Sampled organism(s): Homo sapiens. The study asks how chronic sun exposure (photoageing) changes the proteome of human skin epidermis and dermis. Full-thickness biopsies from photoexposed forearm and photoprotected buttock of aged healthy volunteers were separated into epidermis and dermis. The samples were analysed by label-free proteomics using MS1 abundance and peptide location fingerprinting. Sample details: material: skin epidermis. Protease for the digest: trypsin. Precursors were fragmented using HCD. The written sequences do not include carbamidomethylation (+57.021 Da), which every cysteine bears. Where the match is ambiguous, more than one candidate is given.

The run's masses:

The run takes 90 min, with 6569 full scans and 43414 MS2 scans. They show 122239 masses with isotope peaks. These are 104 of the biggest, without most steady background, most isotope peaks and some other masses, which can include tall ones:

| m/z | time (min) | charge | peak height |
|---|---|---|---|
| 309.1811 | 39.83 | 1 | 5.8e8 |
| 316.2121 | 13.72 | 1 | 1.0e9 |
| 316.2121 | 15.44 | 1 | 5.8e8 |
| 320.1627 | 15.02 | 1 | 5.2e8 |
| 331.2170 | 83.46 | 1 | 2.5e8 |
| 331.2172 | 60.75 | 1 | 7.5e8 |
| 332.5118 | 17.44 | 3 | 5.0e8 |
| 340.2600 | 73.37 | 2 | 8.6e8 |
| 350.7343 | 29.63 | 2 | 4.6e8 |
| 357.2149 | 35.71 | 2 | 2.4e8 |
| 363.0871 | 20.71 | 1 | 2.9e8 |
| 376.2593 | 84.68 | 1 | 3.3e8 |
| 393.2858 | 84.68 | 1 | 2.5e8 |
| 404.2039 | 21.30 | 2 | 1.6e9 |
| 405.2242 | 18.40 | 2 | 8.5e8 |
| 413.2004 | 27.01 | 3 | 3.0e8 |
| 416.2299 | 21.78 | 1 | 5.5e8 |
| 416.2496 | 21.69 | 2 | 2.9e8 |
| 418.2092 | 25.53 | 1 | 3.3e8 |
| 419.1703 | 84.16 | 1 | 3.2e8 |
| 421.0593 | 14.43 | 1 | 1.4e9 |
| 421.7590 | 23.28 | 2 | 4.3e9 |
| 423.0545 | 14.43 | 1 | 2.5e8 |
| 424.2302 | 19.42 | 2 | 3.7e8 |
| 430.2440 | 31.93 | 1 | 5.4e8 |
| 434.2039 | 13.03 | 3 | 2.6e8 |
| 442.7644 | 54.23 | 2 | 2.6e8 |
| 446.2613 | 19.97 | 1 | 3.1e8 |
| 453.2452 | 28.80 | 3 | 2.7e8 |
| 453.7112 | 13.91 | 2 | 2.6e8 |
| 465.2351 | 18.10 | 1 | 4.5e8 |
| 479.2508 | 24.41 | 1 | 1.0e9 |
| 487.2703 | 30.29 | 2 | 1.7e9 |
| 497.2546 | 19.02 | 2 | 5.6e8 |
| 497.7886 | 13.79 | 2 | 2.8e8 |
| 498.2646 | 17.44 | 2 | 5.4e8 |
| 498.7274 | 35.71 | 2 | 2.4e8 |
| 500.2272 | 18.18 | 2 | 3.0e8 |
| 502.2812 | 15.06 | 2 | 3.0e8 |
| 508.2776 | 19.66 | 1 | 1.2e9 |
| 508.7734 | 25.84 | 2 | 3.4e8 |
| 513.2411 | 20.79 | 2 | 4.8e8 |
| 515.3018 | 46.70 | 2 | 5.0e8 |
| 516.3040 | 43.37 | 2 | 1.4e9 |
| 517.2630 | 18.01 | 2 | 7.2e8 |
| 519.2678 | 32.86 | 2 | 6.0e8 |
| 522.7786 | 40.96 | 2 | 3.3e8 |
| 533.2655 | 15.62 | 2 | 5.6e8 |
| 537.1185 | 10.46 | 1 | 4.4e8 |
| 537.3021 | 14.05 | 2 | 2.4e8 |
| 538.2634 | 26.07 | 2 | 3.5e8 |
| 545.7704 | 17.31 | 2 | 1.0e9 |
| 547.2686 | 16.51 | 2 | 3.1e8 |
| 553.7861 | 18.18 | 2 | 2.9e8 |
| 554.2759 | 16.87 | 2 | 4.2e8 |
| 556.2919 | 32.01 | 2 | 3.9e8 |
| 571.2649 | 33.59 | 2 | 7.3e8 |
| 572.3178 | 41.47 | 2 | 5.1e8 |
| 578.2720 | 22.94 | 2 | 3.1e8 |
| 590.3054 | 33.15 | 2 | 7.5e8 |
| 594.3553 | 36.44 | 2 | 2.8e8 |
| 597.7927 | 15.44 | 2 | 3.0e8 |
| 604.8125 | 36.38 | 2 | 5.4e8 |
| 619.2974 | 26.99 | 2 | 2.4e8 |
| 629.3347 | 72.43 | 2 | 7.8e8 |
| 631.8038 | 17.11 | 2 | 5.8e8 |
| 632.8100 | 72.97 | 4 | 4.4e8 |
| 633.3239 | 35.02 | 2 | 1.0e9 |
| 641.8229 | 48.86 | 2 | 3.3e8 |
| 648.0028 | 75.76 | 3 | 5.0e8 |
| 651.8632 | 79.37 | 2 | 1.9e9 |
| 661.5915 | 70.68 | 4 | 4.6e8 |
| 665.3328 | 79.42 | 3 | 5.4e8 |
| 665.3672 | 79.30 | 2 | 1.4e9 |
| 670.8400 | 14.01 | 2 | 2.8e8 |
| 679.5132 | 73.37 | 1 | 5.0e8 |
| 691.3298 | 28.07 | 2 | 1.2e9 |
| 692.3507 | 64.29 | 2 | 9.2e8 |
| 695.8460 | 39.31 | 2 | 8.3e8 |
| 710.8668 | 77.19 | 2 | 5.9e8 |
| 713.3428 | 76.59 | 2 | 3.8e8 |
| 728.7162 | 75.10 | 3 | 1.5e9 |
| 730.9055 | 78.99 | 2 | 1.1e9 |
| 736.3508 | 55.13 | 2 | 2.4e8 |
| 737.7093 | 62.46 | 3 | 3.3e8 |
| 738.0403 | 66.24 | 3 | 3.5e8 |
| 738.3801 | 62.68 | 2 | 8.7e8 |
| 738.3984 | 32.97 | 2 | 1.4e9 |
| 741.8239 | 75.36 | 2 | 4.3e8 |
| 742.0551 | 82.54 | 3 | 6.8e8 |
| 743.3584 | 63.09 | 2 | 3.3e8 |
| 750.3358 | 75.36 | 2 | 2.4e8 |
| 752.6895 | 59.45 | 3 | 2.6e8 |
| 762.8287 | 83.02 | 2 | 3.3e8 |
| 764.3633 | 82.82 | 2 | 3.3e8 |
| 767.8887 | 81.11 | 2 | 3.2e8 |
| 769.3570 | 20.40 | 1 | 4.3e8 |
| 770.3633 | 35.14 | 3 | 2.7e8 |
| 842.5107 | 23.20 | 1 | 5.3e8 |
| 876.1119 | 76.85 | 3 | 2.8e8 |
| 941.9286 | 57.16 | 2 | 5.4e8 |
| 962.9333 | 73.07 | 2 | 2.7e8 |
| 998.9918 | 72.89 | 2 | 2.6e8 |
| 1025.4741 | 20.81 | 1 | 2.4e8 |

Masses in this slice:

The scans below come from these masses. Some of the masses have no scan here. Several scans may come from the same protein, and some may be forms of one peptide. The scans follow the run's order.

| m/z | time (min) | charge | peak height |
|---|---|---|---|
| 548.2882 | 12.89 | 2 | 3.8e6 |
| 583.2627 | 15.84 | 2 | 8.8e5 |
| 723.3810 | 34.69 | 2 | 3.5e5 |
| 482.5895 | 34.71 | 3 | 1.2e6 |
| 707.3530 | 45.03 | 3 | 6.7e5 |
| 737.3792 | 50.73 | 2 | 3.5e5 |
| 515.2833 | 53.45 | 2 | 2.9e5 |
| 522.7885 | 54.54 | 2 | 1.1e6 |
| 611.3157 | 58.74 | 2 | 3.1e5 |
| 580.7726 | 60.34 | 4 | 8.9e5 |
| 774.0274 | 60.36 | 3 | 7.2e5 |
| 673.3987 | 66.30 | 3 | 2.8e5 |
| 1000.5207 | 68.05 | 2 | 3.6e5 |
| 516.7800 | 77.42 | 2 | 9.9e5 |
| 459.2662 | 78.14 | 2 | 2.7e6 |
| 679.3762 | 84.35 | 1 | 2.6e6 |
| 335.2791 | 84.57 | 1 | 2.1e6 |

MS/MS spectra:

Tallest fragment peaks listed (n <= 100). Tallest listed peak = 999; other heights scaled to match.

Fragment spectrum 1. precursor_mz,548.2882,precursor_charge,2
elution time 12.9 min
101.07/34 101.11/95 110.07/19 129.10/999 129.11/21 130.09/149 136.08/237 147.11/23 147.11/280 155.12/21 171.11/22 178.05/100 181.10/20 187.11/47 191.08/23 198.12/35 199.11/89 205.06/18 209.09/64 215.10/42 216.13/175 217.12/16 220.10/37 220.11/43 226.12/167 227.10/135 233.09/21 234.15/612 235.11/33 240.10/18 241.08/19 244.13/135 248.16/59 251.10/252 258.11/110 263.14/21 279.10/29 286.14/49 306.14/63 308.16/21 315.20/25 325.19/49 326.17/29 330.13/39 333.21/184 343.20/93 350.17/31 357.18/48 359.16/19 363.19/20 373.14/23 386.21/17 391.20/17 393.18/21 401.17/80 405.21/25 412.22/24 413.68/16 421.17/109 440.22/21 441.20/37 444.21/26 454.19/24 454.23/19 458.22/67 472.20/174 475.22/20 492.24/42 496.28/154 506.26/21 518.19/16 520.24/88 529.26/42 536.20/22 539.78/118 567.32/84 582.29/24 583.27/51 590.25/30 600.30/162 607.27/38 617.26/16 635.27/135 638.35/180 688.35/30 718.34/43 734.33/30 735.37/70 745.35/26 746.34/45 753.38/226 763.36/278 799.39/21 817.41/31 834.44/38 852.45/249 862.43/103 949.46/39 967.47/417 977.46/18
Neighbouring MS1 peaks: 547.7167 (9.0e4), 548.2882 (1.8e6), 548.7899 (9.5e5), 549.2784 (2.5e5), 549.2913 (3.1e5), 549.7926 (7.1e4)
Identified fragments: 147.11: y1, 234.15: y2, 333.21: y3, 496.28: y4, 567.32: y5, 638.35: y6, 753.38: y7, 852.45: y8, 967.47: y9, 244.13: b2, 343.20: b3, 458.22: b4, 529.26: b5, 600.30: b6, 763.36: b7, 862.43: b8, 949.46: b9, 129.10: y1-H2O, 130.09: y1-NH3, 217.12: y2-NH3, 735.37: y7-H2O, 834.44: y8-H2O, 226.12: b2-H2O, 227.10: b2-NH3, 325.19: b3-H2O, 326.17: b3-NH3, 440.22: b4-H2O, 441.20: b4-NH3, 582.29: b6-H2O, 583.27: b6-NH3, 745.35: b7-H2O, 746.34: b7-NH3, 101.11: a1, 216.13: a2, 315.20: a3, 539.78: p-NH3^2, 187.11: internal VS, 215.10: internal DV, 235.11: internal AY, 258.11: internal DAA, 263.14: internal YV, 286.14: internal VDA, 306.14: internal AAY, 330.13: internal DVD, 350.17: internal YVS, 357.18: internal VDAA, 401.17: internal DVDA, 405.21: internal AAYV, 421.17: internal DAAY, 136.08: Imm-Y
Interpretation: KDVDAAYVSK (99%)
Source protein: Keratin, type II cytoskeletal 1b (KRT77, Q7Z794) (or a close relative)

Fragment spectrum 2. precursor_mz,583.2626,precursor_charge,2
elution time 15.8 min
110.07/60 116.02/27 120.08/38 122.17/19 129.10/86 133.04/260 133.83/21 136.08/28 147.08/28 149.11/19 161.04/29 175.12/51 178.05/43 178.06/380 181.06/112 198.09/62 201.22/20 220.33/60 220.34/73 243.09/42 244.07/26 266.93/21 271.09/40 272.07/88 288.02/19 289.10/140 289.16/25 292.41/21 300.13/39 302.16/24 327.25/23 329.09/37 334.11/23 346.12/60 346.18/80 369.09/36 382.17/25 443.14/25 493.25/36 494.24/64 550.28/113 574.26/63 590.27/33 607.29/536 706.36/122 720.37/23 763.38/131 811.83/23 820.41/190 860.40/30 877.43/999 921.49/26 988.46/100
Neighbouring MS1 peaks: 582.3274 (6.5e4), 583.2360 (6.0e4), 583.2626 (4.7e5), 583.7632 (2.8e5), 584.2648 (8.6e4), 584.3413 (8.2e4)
Identified fragments: 175.12: y1, 289.16: y3, 346.18: y4, 493.25: y5, 550.28: y6, 607.29: y7, 706.36: y8, 763.38: y9, 820.41: y10, 877.43: y11, 289.10: b2, 346.12: b3, 590.27: y7-NH3, 860.40: y11-NH3, 988.46: y12-NH3, 271.09: b2-H2O, 272.07: b2-NH3, 329.09: b3-NH3, 443.14: b5-NH3, 133.04: a1, 574.26: p-H2O^2, 300.13: internal QGGG, 120.08: Imm-F
Interpretation: CQGGGVGGFGGGR (99%)
Source protein: Keratin, type II cytoskeletal 1b (KRT77, Q7Z794) (or a close relative)

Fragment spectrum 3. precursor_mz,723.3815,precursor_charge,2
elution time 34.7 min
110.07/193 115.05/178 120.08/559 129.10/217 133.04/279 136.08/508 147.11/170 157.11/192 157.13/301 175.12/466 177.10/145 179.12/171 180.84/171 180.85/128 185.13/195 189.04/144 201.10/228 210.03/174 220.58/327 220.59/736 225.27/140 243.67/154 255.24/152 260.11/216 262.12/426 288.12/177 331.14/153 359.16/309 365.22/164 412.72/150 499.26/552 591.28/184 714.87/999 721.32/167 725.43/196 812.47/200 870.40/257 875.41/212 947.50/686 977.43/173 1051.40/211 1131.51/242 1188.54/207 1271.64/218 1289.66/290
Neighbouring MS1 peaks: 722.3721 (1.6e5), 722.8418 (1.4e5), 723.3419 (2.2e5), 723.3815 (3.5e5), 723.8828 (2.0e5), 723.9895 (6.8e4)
Identified fragments: 175.12: y1, 721.32: y6, 947.50: y8, 1289.66: y11, 499.26: b4, 725.43: b6, 812.47: b7, 1271.64: b11, 157.11: y1-H2O, 714.87: p-NH3^2, 288.12: internal SAE
Interpretation: RQVDLLSAEQMR (90%)
Source protein: Keratin, type II cytoskeletal 1b (KRT77, Q7Z794) (or a close relative)

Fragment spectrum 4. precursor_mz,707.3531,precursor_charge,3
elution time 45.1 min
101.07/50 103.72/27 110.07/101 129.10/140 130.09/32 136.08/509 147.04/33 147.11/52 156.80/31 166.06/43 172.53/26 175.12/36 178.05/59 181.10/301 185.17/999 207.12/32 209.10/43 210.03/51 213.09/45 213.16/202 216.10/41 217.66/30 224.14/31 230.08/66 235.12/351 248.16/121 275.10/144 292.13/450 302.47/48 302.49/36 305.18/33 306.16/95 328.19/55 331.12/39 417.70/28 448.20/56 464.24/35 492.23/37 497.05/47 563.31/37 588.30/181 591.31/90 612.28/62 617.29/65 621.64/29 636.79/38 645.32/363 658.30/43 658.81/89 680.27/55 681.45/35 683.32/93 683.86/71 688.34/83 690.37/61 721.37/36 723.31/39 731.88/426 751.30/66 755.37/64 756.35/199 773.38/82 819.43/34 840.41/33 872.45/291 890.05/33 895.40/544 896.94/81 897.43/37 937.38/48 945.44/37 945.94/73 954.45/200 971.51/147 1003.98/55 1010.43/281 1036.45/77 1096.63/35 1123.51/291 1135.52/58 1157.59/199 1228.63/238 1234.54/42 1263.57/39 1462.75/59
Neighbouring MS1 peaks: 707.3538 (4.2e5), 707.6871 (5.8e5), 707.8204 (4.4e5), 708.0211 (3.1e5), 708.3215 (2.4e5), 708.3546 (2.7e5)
Identified fragments: 147.11: y1, 248.16: y2, 588.30: y6, 645.32: y7, 773.38: y8, 872.45: y9, 971.51: y10, 1157.59: y11, 1228.63: y12, 1462.75: y14, 731.88: y14^2, 896.94: y17^2, 954.45: y18^2, 1003.98: y19^2, 213.16: b2, 328.19: b3, 658.30: b6, 755.37: b7, 129.10: y1-H2O, 130.09: y1-NH3, 209.10: y4-NH3^2, 756.35: y8-NH3, 945.94: y18-NH3^2, 945.44: b9-H2O, 185.17: a2, 207.12: internal PH-CO, 213.09: internal DP, 216.10: internal NT, 230.08: internal DN, 235.12: internal PH, 306.16: internal PHA, 331.12: internal DNT, 492.23: internal PHAW, 591.31: internal PHAWV, 690.37: internal PHAWVV, 101.07: Imm-Q, 110.07: Imm-H
Interpretation: LVDNTDPHAWVVQGPGGETK (99%)
Source protein: Envoplakin (EVPL, Q92817)
Probably mixed in: YQIDPDACFSAK [z=2] - 292.13: b2, 305.18: y3, 612.28: y5, 683.32: y6, 895.40: y8, 1010.43: y9, 1123.51: y10

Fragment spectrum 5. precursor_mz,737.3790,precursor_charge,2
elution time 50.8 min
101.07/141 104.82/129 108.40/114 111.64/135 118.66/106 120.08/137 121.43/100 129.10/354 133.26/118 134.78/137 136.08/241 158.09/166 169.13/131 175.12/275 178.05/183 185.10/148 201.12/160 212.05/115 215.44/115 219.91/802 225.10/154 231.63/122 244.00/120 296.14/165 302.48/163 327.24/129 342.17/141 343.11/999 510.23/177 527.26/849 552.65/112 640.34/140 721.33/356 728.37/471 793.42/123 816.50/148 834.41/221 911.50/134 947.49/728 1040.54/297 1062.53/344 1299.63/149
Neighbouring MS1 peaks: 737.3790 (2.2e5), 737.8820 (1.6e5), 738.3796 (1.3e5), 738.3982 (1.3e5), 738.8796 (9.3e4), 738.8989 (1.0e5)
Relative to scan 3, the neutral mass is about 28.00 Da heavier. Recurring here: that scan's y1, y6 and y8. Shifted by that mass: that scan's b4 to 527.26, b11 to 1299.63.
Identified fragments: 175.12: y1, 721.33: y6, 834.41: y7, 947.49: y8, 1062.53: y9, 185.10: b1, 527.26: b4, 640.34: b5, 911.50: b8, 1040.54: b9, 1299.63: b11, 158.09: y1-NH3, 296.14: b2-NH3, 510.23: b4-NH3, 728.37: p-H2O^2, 201.12: internal LS, 101.07: Imm-Q
Interpretation: (+27.99)-RQVDLLSAEQMR (85%)
Source protein: Keratin, type II cytoskeletal 1b (KRT77, Q7Z794) (or a close relative)

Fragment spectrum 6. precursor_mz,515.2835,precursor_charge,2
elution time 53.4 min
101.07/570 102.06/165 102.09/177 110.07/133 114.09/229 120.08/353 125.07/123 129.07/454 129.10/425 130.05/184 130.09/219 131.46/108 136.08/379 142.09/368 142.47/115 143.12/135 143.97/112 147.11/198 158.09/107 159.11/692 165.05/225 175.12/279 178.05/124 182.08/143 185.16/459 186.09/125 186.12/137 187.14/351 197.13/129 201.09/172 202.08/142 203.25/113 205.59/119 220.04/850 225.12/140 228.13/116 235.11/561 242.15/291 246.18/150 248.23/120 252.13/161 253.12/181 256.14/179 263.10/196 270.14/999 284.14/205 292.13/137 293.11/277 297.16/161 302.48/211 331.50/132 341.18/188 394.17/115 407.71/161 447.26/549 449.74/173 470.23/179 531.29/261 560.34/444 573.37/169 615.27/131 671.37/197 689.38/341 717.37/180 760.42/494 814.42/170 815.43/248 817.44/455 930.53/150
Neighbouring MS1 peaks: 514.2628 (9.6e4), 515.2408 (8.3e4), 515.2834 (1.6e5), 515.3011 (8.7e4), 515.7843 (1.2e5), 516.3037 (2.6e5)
Identified fragments: 147.11: y1, 246.18: y2, 447.26: y4, 560.34: y5, 689.38: y6, 760.42: y7, 142.09: b1, 270.14: b2, 341.18: b3, 470.23: b4, 129.10: y1-H2O, 130.09: y1-NH3, 671.37: y6-H2O, 252.13: b2-H2O, 253.12: b2-NH3, 114.09: a1, 242.15: a2, 101.07: Imm-Q, 102.06: Imm-E
Interpretation: (+27.99)-LQAEISNVK (90%)
Source protein: Keratin, type II cytoskeletal 1b (KRT77, Q7Z794) (or a close relative)

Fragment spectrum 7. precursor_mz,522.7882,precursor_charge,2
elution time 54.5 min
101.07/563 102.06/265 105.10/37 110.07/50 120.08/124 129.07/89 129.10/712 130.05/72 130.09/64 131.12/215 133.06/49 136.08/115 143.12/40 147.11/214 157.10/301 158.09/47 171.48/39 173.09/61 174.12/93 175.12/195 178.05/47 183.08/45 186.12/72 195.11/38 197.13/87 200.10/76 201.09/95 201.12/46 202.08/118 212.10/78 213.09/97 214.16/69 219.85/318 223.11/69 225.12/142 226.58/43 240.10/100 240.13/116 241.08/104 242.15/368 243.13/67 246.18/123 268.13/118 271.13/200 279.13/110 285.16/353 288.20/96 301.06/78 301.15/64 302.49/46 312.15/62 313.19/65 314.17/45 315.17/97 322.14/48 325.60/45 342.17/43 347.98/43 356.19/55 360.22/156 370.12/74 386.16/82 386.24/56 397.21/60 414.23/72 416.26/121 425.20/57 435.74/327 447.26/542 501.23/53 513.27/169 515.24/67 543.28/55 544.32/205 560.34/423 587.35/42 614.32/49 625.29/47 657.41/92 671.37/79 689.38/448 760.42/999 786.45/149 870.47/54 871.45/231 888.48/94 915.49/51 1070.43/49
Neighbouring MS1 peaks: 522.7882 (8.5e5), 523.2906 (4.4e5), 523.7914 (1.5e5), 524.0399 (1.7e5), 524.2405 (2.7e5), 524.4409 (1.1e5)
Against scan 6, the neutral mass is about 15.01 Da heavier. Shared peaks include that scan's y1, y2, y4, y5, y6 and y7. Shifted by that mass: that scan's b1 to 157.10, b2 to 285.16, b3 to 356.19.
Identified fragments: 147.11: y1, 246.18: y2, 360.22: y3, 447.26: y4, 560.34: y5, 689.38: y6, 760.42: y7, 888.48: y8, 157.10: b1, 285.16: b2, 356.19: b3, 130.09: y1-NH3, 671.37: y6-H2O, 870.47: y8-H2O, 871.45: y8-NH3, 435.74: y8-H2O^2, 268.13: b2-NH3, 129.10: a1, 173.09: internal AE-CO, 183.08: internal AE-H2O, 200.10: internal QA, 201.09: internal AE, 201.12: internal IS, 202.08: internal SN, 225.12: internal EI-H2O, 243.13: internal EI, 301.15: internal SNV, 314.17: internal AEI, 315.17: internal ISN, 414.23: internal ISNV, 101.07: Imm-Q, 102.06: Imm-E
Interpretation: (+43.01)-LQAEISNVK (90%)
Source protein: Keratin, type II cytoskeletal 1b (KRT77, Q7Z794) (or a close relative)

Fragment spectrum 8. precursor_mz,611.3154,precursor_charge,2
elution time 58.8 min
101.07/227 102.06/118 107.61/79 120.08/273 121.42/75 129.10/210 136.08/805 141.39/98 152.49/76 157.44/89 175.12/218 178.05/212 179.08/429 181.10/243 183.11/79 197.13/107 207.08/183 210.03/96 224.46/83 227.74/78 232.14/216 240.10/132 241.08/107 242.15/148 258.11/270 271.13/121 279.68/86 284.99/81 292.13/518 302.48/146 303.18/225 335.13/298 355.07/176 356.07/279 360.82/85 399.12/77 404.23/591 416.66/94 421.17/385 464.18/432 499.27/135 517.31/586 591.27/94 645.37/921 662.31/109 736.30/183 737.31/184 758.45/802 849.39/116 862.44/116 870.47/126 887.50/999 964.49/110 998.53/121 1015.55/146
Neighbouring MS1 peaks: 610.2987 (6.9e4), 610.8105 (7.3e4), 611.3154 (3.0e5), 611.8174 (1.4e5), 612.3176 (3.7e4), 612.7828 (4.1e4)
Identified fragments: 175.12: y1, 232.14: y2, 303.18: y3, 404.23: y4, 517.31: y5, 645.37: y6, 758.45: y7, 887.50: y8, 1015.55: y9, 207.08: b1, 335.13: b2, 464.18: b3, 870.47: y8-NH3, 998.53: y9-NH3, 499.27: y9-H2O^2, 179.08: a1, 240.10: internal QE-H2O, 242.15: internal LQ, 258.11: internal QE, 101.07: Imm-Q, 102.06: Imm-E, 136.08: Imm-Y
Interpretation: (+43.01)-YQELQITAGR (90%)
Source protein: Keratin, type II cytoskeletal 1b (KRT77, Q7Z794) (or a close relative)

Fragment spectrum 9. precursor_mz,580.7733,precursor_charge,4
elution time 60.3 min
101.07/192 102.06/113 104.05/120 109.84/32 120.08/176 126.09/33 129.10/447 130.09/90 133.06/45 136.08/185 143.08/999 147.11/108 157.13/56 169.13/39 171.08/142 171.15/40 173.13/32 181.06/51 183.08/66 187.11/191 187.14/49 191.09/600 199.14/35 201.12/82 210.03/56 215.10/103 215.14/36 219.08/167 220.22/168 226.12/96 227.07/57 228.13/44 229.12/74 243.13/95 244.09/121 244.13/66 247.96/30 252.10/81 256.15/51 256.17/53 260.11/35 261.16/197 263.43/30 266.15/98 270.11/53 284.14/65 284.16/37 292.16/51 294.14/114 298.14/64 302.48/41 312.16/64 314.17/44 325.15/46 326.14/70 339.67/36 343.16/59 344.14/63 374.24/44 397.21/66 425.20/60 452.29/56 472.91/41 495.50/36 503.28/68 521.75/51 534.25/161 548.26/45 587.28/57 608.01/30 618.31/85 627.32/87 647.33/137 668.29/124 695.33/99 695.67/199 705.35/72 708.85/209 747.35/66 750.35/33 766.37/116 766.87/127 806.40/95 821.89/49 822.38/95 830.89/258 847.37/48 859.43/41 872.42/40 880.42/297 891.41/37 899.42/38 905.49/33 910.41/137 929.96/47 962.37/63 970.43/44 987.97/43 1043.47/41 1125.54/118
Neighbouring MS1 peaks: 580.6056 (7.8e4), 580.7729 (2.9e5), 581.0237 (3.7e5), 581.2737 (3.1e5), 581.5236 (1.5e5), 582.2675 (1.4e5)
Identified fragments: 147.11: y1, 261.16: y2, 374.24: y3, 503.28: y4, 618.31: y5, 747.35: y6, 910.41: y7, 1125.54: y9, 627.32: y10^2, 708.85: y11^2, 472.91: y11^3, 766.37: y12^2, 830.89: y13^2, 880.42: y14^2, 587.28: y14^3, 929.96: y15^2, 219.08: b2, 129.10: y1-H2O, 130.09: y1-NH3, 244.13: y2-NH3, 821.89: y13-H2O^2, 822.38: y13-NH3^2, 191.09: a2, 314.17: internal DVV, 326.14: internal VED-H2O, 343.16: internal QDV, 344.14: internal VED, 101.07: Imm-Q, 102.06: Imm-E, 104.05: Imm-M, 136.08: Imm-Y, 766.87: y12^2 iso1
Interpretation: SMQDVVEDYKSKYEDEINK (99%)
Source protein: Keratin, type II cytoskeletal 1b (KRT77, Q7Z794) (or a close relative)

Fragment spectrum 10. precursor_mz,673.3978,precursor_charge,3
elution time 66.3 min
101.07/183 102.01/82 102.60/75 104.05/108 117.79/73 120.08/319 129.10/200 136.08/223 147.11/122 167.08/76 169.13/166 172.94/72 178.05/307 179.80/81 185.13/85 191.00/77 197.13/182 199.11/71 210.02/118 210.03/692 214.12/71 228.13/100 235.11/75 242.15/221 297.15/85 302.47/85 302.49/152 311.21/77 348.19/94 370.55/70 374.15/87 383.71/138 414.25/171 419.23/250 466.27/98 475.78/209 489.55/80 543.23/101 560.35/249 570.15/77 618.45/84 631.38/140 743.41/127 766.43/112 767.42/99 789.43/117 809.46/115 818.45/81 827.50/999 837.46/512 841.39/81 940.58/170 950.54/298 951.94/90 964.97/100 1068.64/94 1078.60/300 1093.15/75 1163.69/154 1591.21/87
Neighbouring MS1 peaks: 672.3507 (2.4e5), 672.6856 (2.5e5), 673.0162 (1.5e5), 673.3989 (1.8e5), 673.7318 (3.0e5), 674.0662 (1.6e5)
Identified fragments: 147.11: y1, 560.35: y5, 631.38: y6, 827.50: y8, 414.25: y8^2, 940.58: y9, 1068.64: y10, 348.19: b7^2, 766.43: b8, 383.71: b8^2, 837.46: b9, 419.23: b9^2, 950.54: b10, 475.78: b10^2, 1078.60: b11, 129.10: y1-H2O, 809.46: a9, 169.13: internal PV-CO, 185.13: internal AL, 197.13: internal PV, 228.13: internal LN, 242.15: internal LQ, 297.15: internal GPAA, 101.07: Imm-Q
Interpretation: STRPVGPAALQLPVALNSVK (90%)
Source protein: Envoplakin (EVPL, Q92817)

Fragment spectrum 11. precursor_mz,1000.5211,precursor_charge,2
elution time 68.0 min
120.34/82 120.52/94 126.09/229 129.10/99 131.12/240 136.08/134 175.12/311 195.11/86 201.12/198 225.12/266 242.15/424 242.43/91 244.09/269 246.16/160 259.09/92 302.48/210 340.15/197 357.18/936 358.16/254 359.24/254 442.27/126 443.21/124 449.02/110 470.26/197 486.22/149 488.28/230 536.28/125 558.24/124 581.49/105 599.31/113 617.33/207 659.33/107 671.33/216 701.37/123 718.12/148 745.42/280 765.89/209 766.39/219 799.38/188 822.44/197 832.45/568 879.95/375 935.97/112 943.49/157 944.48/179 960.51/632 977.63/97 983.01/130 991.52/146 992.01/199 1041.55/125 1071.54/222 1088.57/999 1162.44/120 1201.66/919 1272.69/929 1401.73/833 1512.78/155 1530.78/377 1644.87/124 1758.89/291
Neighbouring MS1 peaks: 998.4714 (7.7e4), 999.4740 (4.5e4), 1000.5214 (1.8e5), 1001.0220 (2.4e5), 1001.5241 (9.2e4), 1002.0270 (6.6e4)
Identified fragments: 175.12: y1, 246.16: y2, 359.24: y3, 488.28: y4, 617.33: y5, 745.42: y6, 832.45: y7, 960.51: y8, 1088.57: y9, 1201.66: y10, 1272.69: y11, 1401.73: y12, 701.37: y12^2, 1530.78: y13, 765.89: y13^2, 822.44: y14^2, 1758.89: y15, 879.95: y15^2, 242.15: b2, 357.18: b3, 470.26: b4, 599.31: b5, 799.38: b7, 943.49: y8-NH3, 1071.54: y9-NH3, 536.28: y9-NH3^2, 225.12: b2-NH3, 340.15: b3-NH3, 442.27: a4, 991.52: p-H2O^2, 992.01: p-NH3^2, 244.09: internal QD, 259.09: internal EE, 358.16: internal DLE, 443.21: internal LEEA, 486.22: internal QDLE, 766.39: y13^2 iso1
Interpretation: LQDLEEALQQSKEELAR (99%)
Source protein: Keratin, type II cytoskeletal 1b (KRT77, Q7Z794) (or a close relative)

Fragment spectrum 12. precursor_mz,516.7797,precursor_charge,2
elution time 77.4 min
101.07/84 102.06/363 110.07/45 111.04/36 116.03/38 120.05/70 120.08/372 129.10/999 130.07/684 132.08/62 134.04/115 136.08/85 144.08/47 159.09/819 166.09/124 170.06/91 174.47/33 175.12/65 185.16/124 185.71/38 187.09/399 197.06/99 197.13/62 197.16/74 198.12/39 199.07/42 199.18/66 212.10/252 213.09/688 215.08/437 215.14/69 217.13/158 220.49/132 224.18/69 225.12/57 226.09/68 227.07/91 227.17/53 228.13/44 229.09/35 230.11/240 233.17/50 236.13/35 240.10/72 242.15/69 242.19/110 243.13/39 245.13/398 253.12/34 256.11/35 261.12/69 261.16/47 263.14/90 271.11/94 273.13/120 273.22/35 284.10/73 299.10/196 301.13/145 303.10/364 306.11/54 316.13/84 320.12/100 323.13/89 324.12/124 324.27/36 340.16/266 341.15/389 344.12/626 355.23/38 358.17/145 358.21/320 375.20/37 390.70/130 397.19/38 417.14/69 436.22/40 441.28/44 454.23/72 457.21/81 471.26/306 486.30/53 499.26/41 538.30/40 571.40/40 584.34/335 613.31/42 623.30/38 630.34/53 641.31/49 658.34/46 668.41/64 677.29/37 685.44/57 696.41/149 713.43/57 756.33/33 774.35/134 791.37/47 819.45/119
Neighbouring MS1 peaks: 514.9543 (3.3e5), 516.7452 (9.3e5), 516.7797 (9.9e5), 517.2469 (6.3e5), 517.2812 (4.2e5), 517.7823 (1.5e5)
Identified fragments: 134.04: y1, 320.12: y2, 791.37: y6, 242.19: b2, 486.30: b4, 713.43: b6, 116.03: y1-H2O, 417.14: y3-NH3, 677.29: y5-NH3, 774.35: y6-NH3, 224.18: b2-H2O, 696.41: b6-NH3, 685.44: a6, 120.08: Imm-F, 159.09: Imm-W
Interpretation: KLPFLNWD (40%)
Source protein: Keratinocyte differentiation-associated protein (KRTDAP, P60985) (or a close relative), if the peptide is right

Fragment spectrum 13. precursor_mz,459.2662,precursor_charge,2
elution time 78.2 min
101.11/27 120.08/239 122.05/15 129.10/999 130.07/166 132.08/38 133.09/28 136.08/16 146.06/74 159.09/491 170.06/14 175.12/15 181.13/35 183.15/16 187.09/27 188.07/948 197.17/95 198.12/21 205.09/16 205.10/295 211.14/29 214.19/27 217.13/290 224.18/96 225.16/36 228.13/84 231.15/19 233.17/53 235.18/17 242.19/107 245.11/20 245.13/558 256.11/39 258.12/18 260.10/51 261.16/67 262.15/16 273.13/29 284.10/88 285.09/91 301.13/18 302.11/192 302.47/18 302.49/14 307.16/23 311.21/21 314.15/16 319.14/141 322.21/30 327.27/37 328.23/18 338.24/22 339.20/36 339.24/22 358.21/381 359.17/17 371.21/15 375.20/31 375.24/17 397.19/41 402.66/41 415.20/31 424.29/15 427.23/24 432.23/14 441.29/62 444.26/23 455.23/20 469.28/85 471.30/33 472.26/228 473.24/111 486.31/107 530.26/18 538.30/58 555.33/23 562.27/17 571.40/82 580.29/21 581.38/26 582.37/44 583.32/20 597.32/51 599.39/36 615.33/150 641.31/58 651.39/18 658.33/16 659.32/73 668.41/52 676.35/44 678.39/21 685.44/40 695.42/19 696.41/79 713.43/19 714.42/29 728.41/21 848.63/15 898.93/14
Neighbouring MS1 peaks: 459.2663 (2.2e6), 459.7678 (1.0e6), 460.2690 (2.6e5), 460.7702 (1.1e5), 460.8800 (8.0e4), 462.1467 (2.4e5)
Identified fragments: 205.10: y1, 319.14: y2, 432.23: y3, 676.35: y5, 242.19: b2, 339.24: b3, 486.31: b4, 599.39: b5, 713.43: b6, 187.09: y1-H2O, 301.13: y2-H2O, 302.11: y2-NH3, 415.20: y3-NH3, 562.27: y4-NH3, 659.32: y5-NH3, 224.18: b2-H2O, 225.16: b2-NH3, 322.21: b3-NH3, 469.28: b4-NH3, 581.38: b5-H2O, 582.37: b5-NH3, 695.42: b6-H2O, 696.41: b6-NH3, 101.11: a1, 214.19: a2, 571.40: a5, 685.44: a6, 358.21: internal LPF, 375.20: internal FLN, 471.30: internal LPFL, 472.26: internal PFLN, 120.08: Imm-F, 159.09: Imm-W
Interpretation: KLPFLNW (80%); or KIPFINW (20%)
Source protein: Keratinocyte differentiation-associated protein (KRTDAP, P60985) (or a close relative)

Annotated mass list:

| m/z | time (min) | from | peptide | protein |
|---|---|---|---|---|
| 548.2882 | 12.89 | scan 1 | KDVDAAYVSK | KRT77 (or a close relative) |
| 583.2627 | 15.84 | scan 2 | CQGGGVGGFGGGR | KRT77 (or a close relative) |
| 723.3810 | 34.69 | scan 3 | RQVDLLSAEQMR | KRT77 (or a close relative) |
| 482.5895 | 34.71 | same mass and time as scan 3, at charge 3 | RQVDLLSAEQMR | KRT77 (or a close relative) |
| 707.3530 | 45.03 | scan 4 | LVDNTDPHAWVVQGPGGETK | EVPL |
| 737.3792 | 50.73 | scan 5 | (+27.99)-RQVDLLSAEQMR | KRT77 (or a close relative) |
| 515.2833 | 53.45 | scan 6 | (+27.99)-LQAEISNVK | KRT77 (or a close relative) |
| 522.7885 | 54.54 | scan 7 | (+43.01)-LQAEISNVK | KRT77 (or a close relative) |
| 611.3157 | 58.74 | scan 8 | (+43.01)-YQELQITAGR | KRT77 (or a close relative) |
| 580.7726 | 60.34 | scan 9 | SMQDVVEDYKSKYEDEINK | KRT77 (or a close relative) |
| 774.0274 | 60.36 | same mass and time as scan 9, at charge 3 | SMQDVVEDYKSKYEDEINK | KRT77 (or a close relative) |
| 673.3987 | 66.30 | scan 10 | STRPVGPAALQLPVALNSVK | EVPL |
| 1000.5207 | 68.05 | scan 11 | LQDLEEALQQSKEELAR | KRT77 (or a close relative) |
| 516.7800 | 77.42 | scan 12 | KLPFLNWD (only a guess) | KRTDAP (or a close relative), if the peptide is right |
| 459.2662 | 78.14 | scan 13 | KLPFLNW (I or L uncertain) | KRTDAP (or a close relative) |
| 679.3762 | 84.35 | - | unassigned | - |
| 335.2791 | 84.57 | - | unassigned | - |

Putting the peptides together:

- Scans 1, 2, 3, 5, 6, 7, 8, 9 and 11: 7 peptides of Keratin, type II cytoskeletal 1b (KRT77, Q7Z794). These scans cover residues 83-95, 224-235, 242-260, 273-282, 361-370, 392-400 and 428-444 of its 578 residues.
- Scans 4 and 10: 2 peptides of Envoplakin (EVPL, Q92817). These scans cover residues 439-458 and 595-614 of its 2033 residues.